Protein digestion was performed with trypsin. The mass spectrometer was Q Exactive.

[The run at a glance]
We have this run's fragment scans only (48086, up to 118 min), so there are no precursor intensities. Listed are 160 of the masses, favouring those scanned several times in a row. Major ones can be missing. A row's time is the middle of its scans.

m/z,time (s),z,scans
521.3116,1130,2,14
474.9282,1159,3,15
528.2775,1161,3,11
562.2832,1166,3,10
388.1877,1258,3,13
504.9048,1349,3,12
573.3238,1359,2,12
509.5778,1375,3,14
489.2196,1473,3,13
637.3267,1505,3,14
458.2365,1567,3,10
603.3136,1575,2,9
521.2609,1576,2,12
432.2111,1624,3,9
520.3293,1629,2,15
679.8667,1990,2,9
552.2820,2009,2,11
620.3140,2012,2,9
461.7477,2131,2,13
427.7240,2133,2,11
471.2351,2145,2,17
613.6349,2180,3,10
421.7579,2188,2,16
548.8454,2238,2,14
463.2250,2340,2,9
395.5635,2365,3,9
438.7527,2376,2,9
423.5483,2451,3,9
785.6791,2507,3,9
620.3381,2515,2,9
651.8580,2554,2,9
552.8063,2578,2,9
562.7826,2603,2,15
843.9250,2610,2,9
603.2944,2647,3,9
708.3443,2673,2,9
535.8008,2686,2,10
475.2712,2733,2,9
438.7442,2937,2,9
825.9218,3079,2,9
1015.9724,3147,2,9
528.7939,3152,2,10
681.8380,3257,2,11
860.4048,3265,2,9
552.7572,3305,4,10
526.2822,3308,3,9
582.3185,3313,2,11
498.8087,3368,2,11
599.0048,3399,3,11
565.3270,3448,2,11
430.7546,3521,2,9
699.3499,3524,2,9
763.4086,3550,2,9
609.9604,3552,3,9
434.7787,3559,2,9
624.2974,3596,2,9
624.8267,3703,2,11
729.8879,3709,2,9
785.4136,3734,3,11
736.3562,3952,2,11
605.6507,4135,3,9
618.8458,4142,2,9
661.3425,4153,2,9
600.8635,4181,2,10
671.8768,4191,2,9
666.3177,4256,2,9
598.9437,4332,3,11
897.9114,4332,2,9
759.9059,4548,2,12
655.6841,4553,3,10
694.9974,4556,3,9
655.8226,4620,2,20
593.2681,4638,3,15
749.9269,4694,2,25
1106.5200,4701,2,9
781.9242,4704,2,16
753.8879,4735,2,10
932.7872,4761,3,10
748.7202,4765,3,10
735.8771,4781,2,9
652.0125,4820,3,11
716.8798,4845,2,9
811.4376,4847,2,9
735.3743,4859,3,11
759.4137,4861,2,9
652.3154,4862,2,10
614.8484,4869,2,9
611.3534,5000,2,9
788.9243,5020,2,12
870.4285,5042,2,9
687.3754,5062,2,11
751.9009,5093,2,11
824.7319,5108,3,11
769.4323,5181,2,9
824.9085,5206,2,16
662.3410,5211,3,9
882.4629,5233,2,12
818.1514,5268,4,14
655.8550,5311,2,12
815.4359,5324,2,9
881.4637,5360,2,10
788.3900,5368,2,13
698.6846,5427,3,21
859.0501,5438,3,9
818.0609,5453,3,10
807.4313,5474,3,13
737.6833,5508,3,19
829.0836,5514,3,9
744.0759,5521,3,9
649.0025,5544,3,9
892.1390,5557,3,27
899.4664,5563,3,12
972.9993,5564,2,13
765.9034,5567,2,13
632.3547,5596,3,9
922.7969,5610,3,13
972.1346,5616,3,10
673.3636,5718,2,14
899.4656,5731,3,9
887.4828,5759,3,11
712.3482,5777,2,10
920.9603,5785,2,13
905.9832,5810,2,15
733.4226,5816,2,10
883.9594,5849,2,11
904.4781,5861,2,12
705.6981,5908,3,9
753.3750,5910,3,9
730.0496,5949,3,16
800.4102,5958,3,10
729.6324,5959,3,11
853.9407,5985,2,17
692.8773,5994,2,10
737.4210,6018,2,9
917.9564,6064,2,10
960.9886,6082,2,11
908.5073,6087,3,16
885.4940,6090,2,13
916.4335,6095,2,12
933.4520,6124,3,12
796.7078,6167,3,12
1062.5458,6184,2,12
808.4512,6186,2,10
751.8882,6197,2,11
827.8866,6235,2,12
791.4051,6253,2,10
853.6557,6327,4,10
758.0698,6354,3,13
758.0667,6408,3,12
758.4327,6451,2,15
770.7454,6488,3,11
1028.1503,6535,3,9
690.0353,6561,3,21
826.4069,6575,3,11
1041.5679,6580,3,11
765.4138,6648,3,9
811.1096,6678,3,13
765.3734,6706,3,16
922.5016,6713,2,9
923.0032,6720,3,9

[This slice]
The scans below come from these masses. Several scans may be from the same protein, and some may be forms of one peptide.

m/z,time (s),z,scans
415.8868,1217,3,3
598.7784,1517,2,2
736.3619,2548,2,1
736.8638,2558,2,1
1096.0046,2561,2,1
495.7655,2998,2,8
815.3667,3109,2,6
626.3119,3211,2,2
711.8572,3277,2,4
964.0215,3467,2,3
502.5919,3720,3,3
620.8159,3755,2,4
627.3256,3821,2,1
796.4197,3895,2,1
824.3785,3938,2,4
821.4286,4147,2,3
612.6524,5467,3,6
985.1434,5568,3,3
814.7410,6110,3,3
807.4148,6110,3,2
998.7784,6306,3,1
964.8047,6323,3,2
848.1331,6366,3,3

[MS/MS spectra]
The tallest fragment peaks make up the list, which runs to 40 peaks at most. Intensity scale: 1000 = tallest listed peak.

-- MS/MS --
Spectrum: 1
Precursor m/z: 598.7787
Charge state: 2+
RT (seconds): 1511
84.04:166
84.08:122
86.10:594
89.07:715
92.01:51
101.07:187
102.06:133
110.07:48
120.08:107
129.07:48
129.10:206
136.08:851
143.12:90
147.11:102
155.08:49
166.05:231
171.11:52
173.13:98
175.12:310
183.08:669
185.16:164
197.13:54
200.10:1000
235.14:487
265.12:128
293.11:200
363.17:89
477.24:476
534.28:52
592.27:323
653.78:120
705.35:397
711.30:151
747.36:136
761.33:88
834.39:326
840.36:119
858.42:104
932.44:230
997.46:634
Top hit: AQYEIDSNTR
Posterior probability: 0.99
Fragment assignments:
175.12,y1
477.24,y4
592.27,y5
705.35,y6
834.39,y7
997.46,y8
200.10,b2
363.17,b3
183.08,b2-NH3
265.12,int(YE-CO)
293.11,int(YE)
84.04,imm. E-H2O
86.10,imm. L/I
101.07,imm. Q
102.06,imm. E
136.08,imm. Y

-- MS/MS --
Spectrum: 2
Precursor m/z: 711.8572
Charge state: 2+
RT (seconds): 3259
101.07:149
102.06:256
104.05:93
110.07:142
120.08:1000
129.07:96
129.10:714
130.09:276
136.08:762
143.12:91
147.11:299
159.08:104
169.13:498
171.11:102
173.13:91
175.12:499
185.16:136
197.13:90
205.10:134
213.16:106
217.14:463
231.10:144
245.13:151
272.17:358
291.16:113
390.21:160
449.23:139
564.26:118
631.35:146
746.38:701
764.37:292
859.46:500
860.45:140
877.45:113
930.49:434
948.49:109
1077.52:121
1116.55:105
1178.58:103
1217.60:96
Top hit: FGTDAAIDQLGGTR with an M+1 precursor
Posterior probability: 0.99
Fragment assignments:
175.12,y1
390.21,y4
631.35,y6
746.38,y7
859.46,y8
930.49,y9
1116.55,y11
1217.60,y12
205.10,b2
101.07,imm. Q
120.08,imm. F

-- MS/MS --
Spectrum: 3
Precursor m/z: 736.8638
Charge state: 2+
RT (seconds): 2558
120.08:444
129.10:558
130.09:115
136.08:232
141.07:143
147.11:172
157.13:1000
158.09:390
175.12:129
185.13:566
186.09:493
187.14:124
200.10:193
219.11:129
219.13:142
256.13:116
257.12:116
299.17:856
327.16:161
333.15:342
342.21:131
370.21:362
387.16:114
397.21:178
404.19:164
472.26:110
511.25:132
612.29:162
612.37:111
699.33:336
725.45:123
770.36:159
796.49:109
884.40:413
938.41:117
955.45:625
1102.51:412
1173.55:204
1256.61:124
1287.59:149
Top hit: AINAFANASTNSYK with an M+1 precursor
Posterior probability: 0.99
Fragment assignments:
147.11,y1
397.21,y3
511.25,y4
612.29,y5
699.33,y6
770.36,y7
884.40,y8
955.45,y9
1102.51,y10
1173.55,y11
1287.59,y12
185.13,b2
299.17,b3
370.21,b4
129.10,y1-H2O
130.09,y1-NH3
938.41,y9-NH3
157.13,a2
342.21,a4
158.09,int(NA-CO)
186.09,int(NA)
219.11,int(AF)
257.12,int(ANA)
333.15,int(NAF)
404.19,int(NAFA)
120.08,imm. F
136.08,imm. Y

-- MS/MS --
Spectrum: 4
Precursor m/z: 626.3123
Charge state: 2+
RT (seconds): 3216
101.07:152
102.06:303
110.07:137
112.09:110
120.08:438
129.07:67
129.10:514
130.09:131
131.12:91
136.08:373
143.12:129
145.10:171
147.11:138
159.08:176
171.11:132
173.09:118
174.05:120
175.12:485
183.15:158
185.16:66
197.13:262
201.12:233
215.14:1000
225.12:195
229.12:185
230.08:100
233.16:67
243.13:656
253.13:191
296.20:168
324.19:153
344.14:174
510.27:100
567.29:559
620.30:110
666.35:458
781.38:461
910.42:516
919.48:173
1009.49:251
Top hit: ELVEDVGTFSR
Posterior probability: 0.99
Fragment assignments:
175.12,y1
510.27,y4
567.29,y5
666.35,y6
781.38,y7
910.42,y8
1009.49,y9
243.13,b2
225.12,b2-H2O
324.19,b3-H2O
102.06,a1
215.14,a2
159.08,int(GT)
201.12,int(VE-CO)
229.12,int(VE)
344.14,int(VED)
112.09,imm. R-NH3
120.08,imm. F

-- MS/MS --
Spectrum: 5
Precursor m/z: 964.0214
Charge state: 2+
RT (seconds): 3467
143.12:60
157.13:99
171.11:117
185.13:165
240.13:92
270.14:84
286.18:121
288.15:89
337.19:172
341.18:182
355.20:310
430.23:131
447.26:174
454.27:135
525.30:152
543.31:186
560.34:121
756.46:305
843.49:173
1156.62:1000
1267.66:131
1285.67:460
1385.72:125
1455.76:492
Top hit: AITSVAVEPTDSPVITQAK
Posterior probability: 0.99
Fragment assignments:
447.26,y4
560.34,y5
756.46,y7
843.49,y8
1156.62,y11
1285.67,y12
1455.76,y14
185.13,b2
286.18,b3
543.31,b6
430.23,y4-NH3
1267.66,y12-H2O
355.20,b4-H2O
454.27,b5-H2O
525.30,b6-H2O
157.13,a2
143.12,int(VA-CO)
171.11,int(VA)
270.14,int(TSV-H2O)
288.15,int(TSV)

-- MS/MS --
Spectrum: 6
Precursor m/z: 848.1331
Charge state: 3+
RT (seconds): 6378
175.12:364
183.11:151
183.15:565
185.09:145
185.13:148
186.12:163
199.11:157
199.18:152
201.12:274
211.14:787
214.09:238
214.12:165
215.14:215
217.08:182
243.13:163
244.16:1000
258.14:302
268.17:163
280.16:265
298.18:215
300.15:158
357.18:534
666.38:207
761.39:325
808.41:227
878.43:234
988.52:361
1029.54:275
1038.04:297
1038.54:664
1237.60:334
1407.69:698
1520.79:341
Top hit: LGSPLVNELVIGLADKDTFSSAAPK
Posterior probability: 0.90
Fragment assignments:
244.16,y2
808.41,y8
1237.60,y12
1407.69,y14
1520.79,y15
988.52,y19^2
1038.04,y20^2
258.14,b3
298.18,y3-NH3
1029.54,y20-NH3^2
300.15,int(LAD)
357.18,int(NEL)
666.38,int(PLVNEL)
1038.54,y20^2 M+1

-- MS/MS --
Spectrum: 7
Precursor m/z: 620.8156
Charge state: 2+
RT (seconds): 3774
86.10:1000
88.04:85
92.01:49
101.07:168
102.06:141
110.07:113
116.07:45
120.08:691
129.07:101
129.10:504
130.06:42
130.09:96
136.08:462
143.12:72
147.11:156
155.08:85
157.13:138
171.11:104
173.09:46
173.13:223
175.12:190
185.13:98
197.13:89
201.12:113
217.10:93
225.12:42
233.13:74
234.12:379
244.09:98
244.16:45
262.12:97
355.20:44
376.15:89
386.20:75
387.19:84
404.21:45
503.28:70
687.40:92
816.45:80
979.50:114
Top hit: NFYEAIVQEK
Posterior probability: 0.99
Fragment assignments:
147.11,y1
404.21,y3
503.28,y4
687.40,y6
816.45,y7
979.50,y8
262.12,b2
129.10,y1-H2O
130.09,y1-NH3
386.20,y3-H2O
387.19,y3-NH3
234.12,a2
157.13,int(AI-CO)
185.13,int(AI)
86.10,imm. L/I
101.07,imm. Q
102.06,imm. E
120.08,imm. F
136.08,imm. Y

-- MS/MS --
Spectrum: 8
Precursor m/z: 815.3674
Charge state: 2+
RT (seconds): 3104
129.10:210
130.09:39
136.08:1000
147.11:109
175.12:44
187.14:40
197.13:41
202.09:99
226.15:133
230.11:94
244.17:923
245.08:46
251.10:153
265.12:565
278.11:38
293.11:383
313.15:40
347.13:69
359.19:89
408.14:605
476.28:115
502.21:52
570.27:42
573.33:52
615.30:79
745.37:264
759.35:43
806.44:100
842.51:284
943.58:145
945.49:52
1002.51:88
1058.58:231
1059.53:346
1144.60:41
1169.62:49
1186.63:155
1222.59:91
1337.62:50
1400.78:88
Top hit: YEDYGGSIGDTIDPK
Posterior probability: 0.99
Fragment assignments:
147.11,y1
244.17,y2
359.19,y3
573.33,y5
745.37,y7
945.49,y9
1002.51,y10
1059.53,y11
1222.59,y12
1337.62,y13
293.11,b2
408.14,b3
129.10,y1-H2O
130.09,y1-NH3
226.15,y2-H2O
265.12,a2
245.08,int(ED)
278.11,int(YGG)
136.08,imm. Y

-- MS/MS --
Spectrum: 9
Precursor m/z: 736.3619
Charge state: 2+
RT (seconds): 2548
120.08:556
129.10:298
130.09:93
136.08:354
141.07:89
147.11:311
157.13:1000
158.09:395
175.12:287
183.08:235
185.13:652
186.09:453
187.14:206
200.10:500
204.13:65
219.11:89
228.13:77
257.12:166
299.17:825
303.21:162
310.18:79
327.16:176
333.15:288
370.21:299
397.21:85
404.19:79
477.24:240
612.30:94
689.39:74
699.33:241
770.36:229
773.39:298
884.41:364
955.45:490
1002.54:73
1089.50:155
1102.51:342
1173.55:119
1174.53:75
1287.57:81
Top hit: AINAFANASTNSYK
Posterior probability: 0.99
Fragment assignments:
147.11,y1
310.18,y2
397.21,y3
612.30,y5
699.33,y6
770.36,y7
884.41,y8
955.45,y9
1102.51,y10
1173.55,y11
185.13,b2
299.17,b3
370.21,b4
773.39,b8
129.10,y1-H2O
130.09,y1-NH3
157.13,a2
158.09,int(NA-CO)
186.09,int(NA)
219.11,int(AF)
228.13,int(IN)
257.12,int(ANA)
333.15,int(NAF)
404.19,int(NAFA)
120.08,imm. F
136.08,imm. Y

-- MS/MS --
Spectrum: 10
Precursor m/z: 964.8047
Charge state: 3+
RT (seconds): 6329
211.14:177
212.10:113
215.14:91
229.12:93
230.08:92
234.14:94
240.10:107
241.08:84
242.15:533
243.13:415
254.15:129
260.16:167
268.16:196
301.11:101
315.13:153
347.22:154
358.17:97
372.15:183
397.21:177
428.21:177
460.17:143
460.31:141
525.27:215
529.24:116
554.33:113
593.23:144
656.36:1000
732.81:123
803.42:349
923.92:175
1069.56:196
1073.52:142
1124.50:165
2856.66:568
Top hit: TNDELM(+15.99)QQM(+15.99)QNVALEEQAVEVLLSK
Posterior probability: 0.60
Fragment assignments:
234.14,y2
347.22,y3
460.31,y4
460.17,b4

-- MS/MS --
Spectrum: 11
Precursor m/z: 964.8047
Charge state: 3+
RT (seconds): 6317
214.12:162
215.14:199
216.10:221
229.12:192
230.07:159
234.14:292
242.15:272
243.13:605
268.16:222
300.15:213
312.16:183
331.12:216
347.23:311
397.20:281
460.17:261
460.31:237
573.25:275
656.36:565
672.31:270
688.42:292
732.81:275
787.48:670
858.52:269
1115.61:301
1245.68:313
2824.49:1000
Top hit: TNDELM(+15.99)QQM(+15.99)QNVALEEQAVEVLLSK
Posterior probability: 0.90
Fragment assignments:
234.14,y2
347.23,y3
460.31,y4
688.42,y6
787.48,y7
858.52,y8
1115.61,y10
216.10,b2
331.12,b3
460.17,b4
573.25,b5
300.15,int(AVE)

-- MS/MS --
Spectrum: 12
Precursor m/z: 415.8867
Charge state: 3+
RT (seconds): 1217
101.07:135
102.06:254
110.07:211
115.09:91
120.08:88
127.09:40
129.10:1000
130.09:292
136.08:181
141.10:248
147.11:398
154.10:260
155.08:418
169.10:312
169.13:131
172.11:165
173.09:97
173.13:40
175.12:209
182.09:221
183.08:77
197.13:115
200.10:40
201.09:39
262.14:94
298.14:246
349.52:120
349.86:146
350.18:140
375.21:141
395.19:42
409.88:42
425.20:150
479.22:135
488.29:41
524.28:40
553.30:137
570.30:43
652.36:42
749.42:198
Top hit: QAPAEPVKYDK
Posterior probability: 0.99
Fragment assignments:
147.11,y1
262.14,y2
425.20,y3
553.30,y4
652.36,y5
749.42,y6
375.21,y6^2
349.52,y9^3
200.10,b2
129.10,y1-H2O
130.09,y1-NH3
182.09,b2-H2O
183.08,b2-NH3
350.18,b4-H2O
479.22,b5-H2O
101.07,a1
172.11,a2
409.88,precursor-H2O^3
298.14,int(PAE)
395.19,int(PAEP)
488.29,int(PVKY)
102.06,imm. E
136.08,imm. Y
349.86,y9^3 M+1

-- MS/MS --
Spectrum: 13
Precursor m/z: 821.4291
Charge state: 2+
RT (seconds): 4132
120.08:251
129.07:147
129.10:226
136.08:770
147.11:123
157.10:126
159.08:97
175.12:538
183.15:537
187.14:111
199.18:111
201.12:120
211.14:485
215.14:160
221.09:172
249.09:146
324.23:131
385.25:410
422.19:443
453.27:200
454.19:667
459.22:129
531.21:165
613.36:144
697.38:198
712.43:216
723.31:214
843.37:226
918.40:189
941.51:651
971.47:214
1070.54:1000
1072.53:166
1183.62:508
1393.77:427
Top hit: M(+15.99)TPLIEGGDVVEPLR
Posterior probability: 0.99
Fragment assignments:
175.12,y1
385.25,y3
613.36,y5
712.43,y6
941.51,y9
1070.54,y10
1183.62,y11
1393.77,y13
697.38,y13^2
249.09,b2
459.22,b4
221.09,a2
183.15,int(PL-CO)
211.14,int(PL)
324.23,int(PLI)
453.27,int(PLIE)

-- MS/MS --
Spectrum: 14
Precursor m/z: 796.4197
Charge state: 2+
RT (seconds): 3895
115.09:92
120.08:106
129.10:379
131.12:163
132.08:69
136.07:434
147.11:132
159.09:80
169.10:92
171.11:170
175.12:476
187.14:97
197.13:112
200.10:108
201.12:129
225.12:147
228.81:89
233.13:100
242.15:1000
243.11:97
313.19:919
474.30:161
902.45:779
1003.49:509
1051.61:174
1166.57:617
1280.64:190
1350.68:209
Top hit: LQALYTPSDDVTLR
Posterior probability: 0.90
Fragment assignments:
175.12,y1
902.45,y8
1003.49,y9
1166.57,y10
1350.68,y12
242.15,b2
313.19,b3
225.12,b2-NH3
200.10,int(QA)
201.12,int(VT)
136.07,imm. Y

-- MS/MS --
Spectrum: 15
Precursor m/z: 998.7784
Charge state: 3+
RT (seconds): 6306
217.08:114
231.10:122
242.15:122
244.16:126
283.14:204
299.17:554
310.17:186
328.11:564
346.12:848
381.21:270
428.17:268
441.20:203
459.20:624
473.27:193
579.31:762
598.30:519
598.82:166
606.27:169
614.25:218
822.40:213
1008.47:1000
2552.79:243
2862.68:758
Top hit: DTELFYVPSNEWEM(+15.99)DIWNEPTAYK with an M+1 precursor
Posterior probability: 0.70
Could also be: DTELFYVPSNEW(+15.99)EMDIWNEPTAYK with an M+1 precursor, probability 0.15
Fragment assignments under the best match:
310.17,y2
381.21,y3
579.31,y5
822.40,y7
1008.47,y8
217.08,b2
346.12,b3
459.20,b4
606.27,b5
328.11,b3-H2O
441.20,b4-H2O
231.10,int(TE)
428.17,int(PSNE)
614.25,int(PSNEW)

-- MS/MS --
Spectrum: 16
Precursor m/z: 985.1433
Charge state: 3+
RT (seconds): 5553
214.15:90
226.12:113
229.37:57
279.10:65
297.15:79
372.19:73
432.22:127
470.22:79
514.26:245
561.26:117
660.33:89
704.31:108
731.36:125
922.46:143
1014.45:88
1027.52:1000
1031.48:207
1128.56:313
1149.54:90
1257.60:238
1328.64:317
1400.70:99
Top hit: QLFAEYGLPVSEGYAAETPQAAVEAADR
Posterior probability: 0.90
Fragment assignments:
432.22,y4
561.26,y5
660.33,y6
731.36,y7
1027.52,y10
514.26,y10^2
1128.56,y11
1257.60,y12
1328.64,y13
922.46,b8
372.19,b3-NH3
214.15,a2
226.12,int(PQ)
297.15,int(PQA)
470.22,int(PVSEG)

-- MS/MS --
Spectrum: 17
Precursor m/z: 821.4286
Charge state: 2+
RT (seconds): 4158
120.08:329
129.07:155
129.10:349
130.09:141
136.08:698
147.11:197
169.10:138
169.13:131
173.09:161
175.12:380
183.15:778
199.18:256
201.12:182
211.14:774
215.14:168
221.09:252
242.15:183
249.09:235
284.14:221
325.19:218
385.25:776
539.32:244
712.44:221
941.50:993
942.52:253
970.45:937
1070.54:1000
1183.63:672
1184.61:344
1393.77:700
The same precursor as scan 13 and at about the same time. Recurring here: scan 13's b2, y1, y3, y6, y9, y10, y11 and y13.
Top hit: M(+15.99)TPLIEGGDVVEPLR
Posterior probability: 0.99
Fragment assignments:
175.12,y1
385.25,y3
712.44,y6
941.50,y9
1070.54,y10
1183.63,y11
1393.77,y13
249.09,b2
221.09,a2
183.15,int(PL-CO)
211.14,int(PL)

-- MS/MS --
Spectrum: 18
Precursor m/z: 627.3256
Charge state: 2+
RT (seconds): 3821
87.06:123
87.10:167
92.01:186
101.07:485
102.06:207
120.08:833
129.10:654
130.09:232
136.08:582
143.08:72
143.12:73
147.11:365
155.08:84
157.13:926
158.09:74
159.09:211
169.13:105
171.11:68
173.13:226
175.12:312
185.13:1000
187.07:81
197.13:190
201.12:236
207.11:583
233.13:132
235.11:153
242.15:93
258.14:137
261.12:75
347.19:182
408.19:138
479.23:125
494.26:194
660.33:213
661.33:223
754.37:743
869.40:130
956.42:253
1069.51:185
Top hit: IALSDPYFAEK
Posterior probability: 0.99
Fragment assignments:
147.11,y1
347.19,y3
494.26,y4
754.37,y6
869.40,y7
956.42,y8
1069.51,y9
185.13,b2
129.10,y1-H2O
130.09,y1-NH3
258.14,y2-H2O
157.13,a2
173.13,int(LS-CO)
201.12,int(LS)
233.13,int(PY-CO)
261.12,int(PY)
408.19,int(PYF)
479.23,int(PYFA)
102.06,imm. E
120.08,imm. F
136.08,imm. Y

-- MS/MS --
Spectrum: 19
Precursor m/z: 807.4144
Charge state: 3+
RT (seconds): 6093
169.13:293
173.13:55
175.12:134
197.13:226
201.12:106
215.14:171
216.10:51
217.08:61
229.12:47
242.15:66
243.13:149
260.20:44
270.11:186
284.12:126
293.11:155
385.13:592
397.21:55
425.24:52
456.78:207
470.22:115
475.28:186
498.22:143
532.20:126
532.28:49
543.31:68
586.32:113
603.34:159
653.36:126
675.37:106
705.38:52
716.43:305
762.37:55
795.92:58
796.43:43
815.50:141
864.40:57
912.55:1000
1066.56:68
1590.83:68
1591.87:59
Top hit: ELLSEYEFPGDDLPVIQGSALK
Posterior probability: 0.90
Fragment assignments:
260.20,y2
475.28,y5
603.34,y6
716.43,y7
815.50,y8
912.55,y9
456.78,y9^2
705.38,y14^2
243.13,b2
864.40,b7
201.12,y4-NH3^2
586.32,y6-NH3
425.24,b4-H2O
215.14,a2
169.13,int(PV-CO)
197.13,int(PV)
216.10,int(GSA)
217.08,int(SE)
229.12,int(DL)
242.15,int(IQ)
270.11,int(PGD)
293.11,int(EY)
385.13,int(PGDD)
498.22,int(PGDDL)

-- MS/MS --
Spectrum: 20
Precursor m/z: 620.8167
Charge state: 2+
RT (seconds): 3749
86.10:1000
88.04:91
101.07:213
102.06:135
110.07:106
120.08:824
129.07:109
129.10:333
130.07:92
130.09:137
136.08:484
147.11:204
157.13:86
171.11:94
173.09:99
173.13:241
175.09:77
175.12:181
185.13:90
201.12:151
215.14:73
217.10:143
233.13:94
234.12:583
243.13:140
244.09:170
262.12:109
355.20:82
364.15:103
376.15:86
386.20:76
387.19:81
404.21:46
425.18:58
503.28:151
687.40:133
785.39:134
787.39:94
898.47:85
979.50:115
The same precursor as scan 7 and at about the same time. Shared peaks include scan 7's b2, y1, y3, y4, y6 and y8.
Top hit: NFYEAIVQEK
Posterior probability: 0.99
Fragment assignments:
147.11,y1
404.21,y3
503.28,y4
687.40,y6
979.50,y8
262.12,b2
425.18,b3
129.10,y1-H2O
130.09,y1-NH3
386.20,y3-H2O
387.19,y3-NH3
234.12,a2
157.13,int(AI-CO)
185.13,int(AI)
364.15,int(YEA)
86.10,imm. L/I
101.07,imm. Q
102.06,imm. E
120.08,imm. F
136.08,imm. Y

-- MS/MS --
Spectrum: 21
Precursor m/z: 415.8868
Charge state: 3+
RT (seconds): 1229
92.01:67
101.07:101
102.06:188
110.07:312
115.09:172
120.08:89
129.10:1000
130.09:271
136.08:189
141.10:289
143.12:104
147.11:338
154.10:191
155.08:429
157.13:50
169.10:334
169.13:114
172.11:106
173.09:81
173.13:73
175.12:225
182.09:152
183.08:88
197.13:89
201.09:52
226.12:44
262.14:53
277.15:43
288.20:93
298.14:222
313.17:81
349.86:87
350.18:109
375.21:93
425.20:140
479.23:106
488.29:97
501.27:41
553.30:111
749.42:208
The same precursor as scan 12 and at about the same time. Shared peaks include scan 12's y1, y2, y3, y4, y6 and y6^2.
Top hit: QAPAEPVKYDK
Posterior probability: 0.99
Fragment assignments:
147.11,y1
262.14,y2
425.20,y3
553.30,y4
277.15,y4^2
749.42,y6
375.21,y6^2
129.10,y1-H2O
130.09,y1-NH3
182.09,b2-H2O
183.08,b2-NH3
350.18,b4-H2O
479.23,b5-H2O
101.07,a1
172.11,a2
298.14,int(PAE)
488.29,int(PVKY)
102.06,imm. E
136.08,imm. Y

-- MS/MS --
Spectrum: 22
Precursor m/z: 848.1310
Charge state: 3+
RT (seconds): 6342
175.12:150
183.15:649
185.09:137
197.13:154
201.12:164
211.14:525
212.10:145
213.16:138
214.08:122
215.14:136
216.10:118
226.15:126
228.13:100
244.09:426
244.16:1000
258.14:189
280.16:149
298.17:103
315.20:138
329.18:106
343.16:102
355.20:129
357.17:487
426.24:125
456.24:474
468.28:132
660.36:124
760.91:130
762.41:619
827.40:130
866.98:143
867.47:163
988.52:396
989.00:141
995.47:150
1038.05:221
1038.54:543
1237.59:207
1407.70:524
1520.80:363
The same precursor as scan 6. Shared peaks include scan 6's b3, y2, y12, y14, y15, y19^2 and y20^2.
Top hit: LGSPLVNELVIGLADKDTFSSAAPK
Posterior probability: 0.90
Fragment assignments:
244.16,y2
315.20,y3
1237.59,y12
1407.70,y14
1520.80,y15
760.91,y15^2
866.98,y17^2
988.52,y19^2
1038.05,y20^2
762.41,y22^3
258.14,b3
355.20,b4
468.28,b5
226.15,y2-H2O
298.17,y3-NH3
456.24,y5-NH3
228.13,y5-H2O^2
183.15,int(PL-CO)
185.09,int(SP)
211.14,int(PL)
213.16,int(LV)
216.10,int(NE-CO)
244.09,int(NE)
343.16,int(VNE)
357.17,int(NEL)

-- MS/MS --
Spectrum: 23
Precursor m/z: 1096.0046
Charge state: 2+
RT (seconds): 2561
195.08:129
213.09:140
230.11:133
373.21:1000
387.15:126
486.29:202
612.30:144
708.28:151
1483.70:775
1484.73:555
Top hit: YGETQEPSSDPATNEVLPEK
Posterior probability: 0.60
Fragment assignments:
373.21,y3
486.29,y4
1483.70,y14
708.28,b6
213.09,int(DP)
230.11,int(TQ)
612.30,int(PATNEV)

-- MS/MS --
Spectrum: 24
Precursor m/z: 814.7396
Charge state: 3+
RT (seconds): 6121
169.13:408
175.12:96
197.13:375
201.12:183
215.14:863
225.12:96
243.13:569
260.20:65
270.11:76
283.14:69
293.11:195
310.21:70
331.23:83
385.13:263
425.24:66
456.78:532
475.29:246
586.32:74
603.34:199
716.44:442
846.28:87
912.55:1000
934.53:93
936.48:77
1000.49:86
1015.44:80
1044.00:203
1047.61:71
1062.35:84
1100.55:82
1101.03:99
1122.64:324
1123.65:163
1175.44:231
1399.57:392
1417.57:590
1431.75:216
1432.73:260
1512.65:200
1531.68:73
Against scan 19, this peptide measures about 21.98 Da heavier. The peaks in common include that scan's b2, y2, y5, y6, y7, y9 and y9^2.
Top hit: ELLSEYEFPGDDLPVIQGSALK plus a sodium ion in place of a proton (+21.982 Da), site not determined
Posterior probability: 0.90
Fragment assignments:
260.20,y2
331.23,y3
475.29,y5
603.34,y6
716.44,y7
912.55,y9
456.78,y9^2
1431.75,y14
1000.49,y18^2
1044.00,y19^2
1100.55,y20^2
243.13,b2
1417.57,b12
201.12,y4-NH3^2
586.32,y6-NH3
1122.64,y11-H2O
225.12,b2-H2O
425.24,b4-H2O
1399.57,b12-H2O
1512.65,b13-H2O
215.14,a2
169.13,int(PV-CO)
197.13,int(PV)
293.11,int(EY)
310.21,int(LPV)

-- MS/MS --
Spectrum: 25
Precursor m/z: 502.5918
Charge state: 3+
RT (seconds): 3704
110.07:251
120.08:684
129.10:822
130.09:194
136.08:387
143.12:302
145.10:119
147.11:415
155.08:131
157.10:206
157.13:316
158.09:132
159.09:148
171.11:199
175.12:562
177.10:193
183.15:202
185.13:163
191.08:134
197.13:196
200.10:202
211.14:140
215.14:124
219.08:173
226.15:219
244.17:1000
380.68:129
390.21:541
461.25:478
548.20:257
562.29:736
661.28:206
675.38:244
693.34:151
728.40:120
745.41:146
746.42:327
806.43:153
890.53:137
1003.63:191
Top hit: GYLIDLAELNNDR
Posterior probability: 0.85
Fragment assignments:
175.12,y1
380.68,y6^2
562.29,b5
675.38,b6
746.42,b7
158.09,y1-NH3
728.40,b7-H2O
136.08,imm. Y

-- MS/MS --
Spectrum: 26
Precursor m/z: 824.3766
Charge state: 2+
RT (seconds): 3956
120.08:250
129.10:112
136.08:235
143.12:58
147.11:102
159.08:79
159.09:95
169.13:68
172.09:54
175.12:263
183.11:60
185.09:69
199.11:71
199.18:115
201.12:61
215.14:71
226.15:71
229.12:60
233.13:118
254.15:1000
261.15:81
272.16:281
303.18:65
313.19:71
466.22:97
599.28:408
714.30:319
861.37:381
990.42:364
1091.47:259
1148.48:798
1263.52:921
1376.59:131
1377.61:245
Top hit: GTLLDGTEFDSSYSR
Posterior probability: 0.99
Fragment assignments:
175.12,y1
599.28,y5
714.30,y6
861.37,y7
990.42,y8
1091.47,y9
1148.48,y10
1263.52,y11
1376.59,y12
159.08,b2
272.16,b3
254.15,b3-H2O
215.14,int(TL)
120.08,imm. F
136.08,imm. Y

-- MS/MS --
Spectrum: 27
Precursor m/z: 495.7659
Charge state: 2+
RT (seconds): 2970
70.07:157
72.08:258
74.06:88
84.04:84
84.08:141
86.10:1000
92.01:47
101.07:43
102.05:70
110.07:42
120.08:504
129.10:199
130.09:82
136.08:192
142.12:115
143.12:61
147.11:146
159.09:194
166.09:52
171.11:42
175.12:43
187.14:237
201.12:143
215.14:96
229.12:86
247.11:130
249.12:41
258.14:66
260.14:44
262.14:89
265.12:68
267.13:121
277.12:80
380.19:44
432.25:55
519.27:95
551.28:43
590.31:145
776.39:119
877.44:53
Top hit: ITWASGLDK
Posterior probability: 0.99
Fragment assignments:
147.11,y1
262.14,y2
432.25,y4
519.27,y5
260.14,y5^2
590.31,y6
776.39,y7
877.44,y8
215.14,b2
129.10,y1-H2O
130.09,y1-NH3
380.19,y7-NH3^2
187.14,a2
143.12,int(GL-CO)
171.11,int(GL)
201.12,int(LD-CO)
229.12,int(LD)
258.14,int(SGL)
74.06,imm. T
84.08,imm. K-NH3
86.10,imm. L/I
159.09,imm. W

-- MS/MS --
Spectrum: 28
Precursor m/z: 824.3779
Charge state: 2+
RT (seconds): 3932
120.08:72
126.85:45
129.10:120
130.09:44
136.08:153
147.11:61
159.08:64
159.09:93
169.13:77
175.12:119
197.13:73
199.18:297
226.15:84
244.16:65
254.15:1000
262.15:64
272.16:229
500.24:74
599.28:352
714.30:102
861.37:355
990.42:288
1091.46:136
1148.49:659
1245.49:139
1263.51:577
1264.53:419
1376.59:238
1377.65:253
Same precursor as scan 26 and at about the same time. Recurring here: scan 26's y5, y6, y7, y8, y9, y10, y11 and y12.
Top hit: GTLLDGTEFDSSYSR
Posterior probability: 0.99
Fragment assignments:
175.12,y1
262.15,y2
599.28,y5
714.30,y6
861.37,y7
990.42,y8
1091.46,y9
1148.49,y10
1263.51,y11
1376.59,y12
159.08,b2
272.16,b3
1245.49,y11-H2O
254.15,b3-H2O
244.16,a3
120.08,imm. F
136.08,imm. Y

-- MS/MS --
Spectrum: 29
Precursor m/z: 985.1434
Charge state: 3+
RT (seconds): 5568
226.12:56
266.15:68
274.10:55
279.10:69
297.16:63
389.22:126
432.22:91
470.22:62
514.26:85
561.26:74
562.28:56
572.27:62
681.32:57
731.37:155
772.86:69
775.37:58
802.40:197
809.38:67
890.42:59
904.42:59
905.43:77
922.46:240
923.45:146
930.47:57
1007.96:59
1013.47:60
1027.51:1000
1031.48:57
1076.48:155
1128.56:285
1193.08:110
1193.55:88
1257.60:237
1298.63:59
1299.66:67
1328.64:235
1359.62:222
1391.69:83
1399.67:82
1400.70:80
The same precursor as scan 16 and at about the same time. Recurring here: scan 16's y4, y5, y7, y10, y10^2, y11, y12 and y13.
Top hit: QLFAEYGLPVSEGYAAETPQAAVEAADR
Posterior probability: 0.99
Fragment assignments:
432.22,y4
561.26,y5
731.37,y7
802.40,y8
930.47,y9
1027.51,y10
514.26,y10^2
1128.56,y11
1257.60,y12
1328.64,y13
1399.67,y14
389.22,b3
809.38,b7
922.46,b8
1391.69,b13
772.86,y15-H2O^2
1007.96,y20-NH3^2
572.27,b5-NH3
905.43,b8-NH3
226.12,int(PQ)
274.10,int(SEG)
297.16,int(PQA)
470.22,int(PVSEG)

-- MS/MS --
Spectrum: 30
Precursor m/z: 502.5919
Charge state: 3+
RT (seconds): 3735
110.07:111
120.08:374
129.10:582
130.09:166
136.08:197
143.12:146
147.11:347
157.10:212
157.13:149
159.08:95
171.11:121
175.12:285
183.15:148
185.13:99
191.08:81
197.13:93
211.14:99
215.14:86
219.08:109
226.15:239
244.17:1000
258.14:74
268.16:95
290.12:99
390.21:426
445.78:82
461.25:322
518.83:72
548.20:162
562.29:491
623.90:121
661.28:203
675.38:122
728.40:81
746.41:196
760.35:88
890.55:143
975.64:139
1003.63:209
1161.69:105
Same precursor as scan 25. Recurring here: that scan's b5, b6, b7 and y1.
Top hit: GYLIDLAELNNDR
Posterior probability: 0.90
Fragment assignments:
175.12,y1
760.35,y6
562.29,b5
675.38,b6
746.41,b7
728.40,b7-H2O
136.08,imm. Y

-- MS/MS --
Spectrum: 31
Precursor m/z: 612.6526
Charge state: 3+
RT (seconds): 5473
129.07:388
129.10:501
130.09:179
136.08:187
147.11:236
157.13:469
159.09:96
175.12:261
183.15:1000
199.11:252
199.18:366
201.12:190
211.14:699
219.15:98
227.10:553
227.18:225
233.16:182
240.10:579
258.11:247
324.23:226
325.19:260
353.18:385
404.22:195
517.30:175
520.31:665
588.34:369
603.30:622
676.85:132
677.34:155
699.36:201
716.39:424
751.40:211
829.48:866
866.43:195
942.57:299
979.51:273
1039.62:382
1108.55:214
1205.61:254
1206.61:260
Top hit: EQIIFPEIDFDKVDK
Posterior probability: 0.99
Fragment assignments:
147.11,y1
751.40,y6
866.43,y7
979.51,y8
1108.55,y9
1205.61,y10
603.30,y10^2
676.85,y11^2
258.11,b2
129.10,y1-H2O
130.09,y1-NH3
240.10,b2-H2O
353.18,b3-H2O
1206.61,y10 M+1
Looks chimeric with: ALPLLQALQEK [z=2] - y3 404.22, y4 517.30, y5 588.34, y6 716.39, y7 829.48, y8 942.57, y9 1039.62

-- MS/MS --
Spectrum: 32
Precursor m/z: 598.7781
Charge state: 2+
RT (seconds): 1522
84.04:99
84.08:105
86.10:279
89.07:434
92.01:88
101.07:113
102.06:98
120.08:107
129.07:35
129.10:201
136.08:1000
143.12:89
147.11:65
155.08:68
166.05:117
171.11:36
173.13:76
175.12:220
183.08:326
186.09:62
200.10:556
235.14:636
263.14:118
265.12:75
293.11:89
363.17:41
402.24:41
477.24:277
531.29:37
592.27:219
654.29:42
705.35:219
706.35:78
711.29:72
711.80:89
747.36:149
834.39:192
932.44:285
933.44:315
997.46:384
Same precursor as scan 1 and at about the same time. The peaks in common include that scan's b2, b3, y1, y4, y5, y6, y7 and y8.
Top hit: AQYEIDSNTR
Posterior probability: 0.99
Fragment assignments:
175.12,y1
477.24,y4
592.27,y5
705.35,y6
834.39,y7
997.46,y8
200.10,b2
363.17,b3
183.08,b2-NH3
265.12,int(YE-CO)
293.11,int(YE)
84.04,imm. E-H2O
86.10,imm. L/I
101.07,imm. Q
102.06,imm. E
136.08,imm. Y
Looks chimeric with: YVGQSEENIR [z=2] - b2 263.14, y3 402.24, y4 531.29, y6 747.36, y8 932.44

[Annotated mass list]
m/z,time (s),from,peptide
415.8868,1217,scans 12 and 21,QAPAEPVKYDK
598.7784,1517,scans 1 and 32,AQYEIDSNTR
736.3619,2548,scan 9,AINAFANASTNSYK
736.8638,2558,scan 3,AINAFANASTNSYK with an M+1 precursor
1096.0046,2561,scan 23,YGETQEPSSDPATNEVLPEK (uncertain)
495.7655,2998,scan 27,ITWASGLDK
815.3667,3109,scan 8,YEDYGGSIGDTIDPK
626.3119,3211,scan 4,ELVEDVGTFSR
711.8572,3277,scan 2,FGTDAAIDQLGGTR with an M+1 precursor
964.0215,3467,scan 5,AITSVAVEPTDSPVITQAK
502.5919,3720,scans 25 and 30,GYLIDLAELNNDR
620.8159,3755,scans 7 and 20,NFYEAIVQEK
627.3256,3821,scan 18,IALSDPYFAEK
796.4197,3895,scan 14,LQALYTPSDDVTLR
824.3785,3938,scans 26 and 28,GTLLDGTEFDSSYSR
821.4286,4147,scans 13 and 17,M(+15.99)TPLIEGGDVVEPLR
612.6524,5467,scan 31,EQIIFPEIDFDKVDK
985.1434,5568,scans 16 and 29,QLFAEYGLPVSEGYAAETPQAAVEAADR
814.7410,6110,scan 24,"ELLSEYEFPGDDLPVIQGSALK and a sodium ion in place of a proton (+21.982 Da), position not fixed by the fragments"
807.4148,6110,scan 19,ELLSEYEFPGDDLPVIQGSALK
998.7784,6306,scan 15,DTELFYVPSNEWEM(+15.99)DIWNEPTAYK with an M+1 precursor (site uncertain)
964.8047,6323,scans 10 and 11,TNDELM(+15.99)QQM(+15.99)QNVALEEQAVEVLLSK
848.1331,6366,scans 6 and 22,LGSPLVNELVIGLADKDTFSSAAPK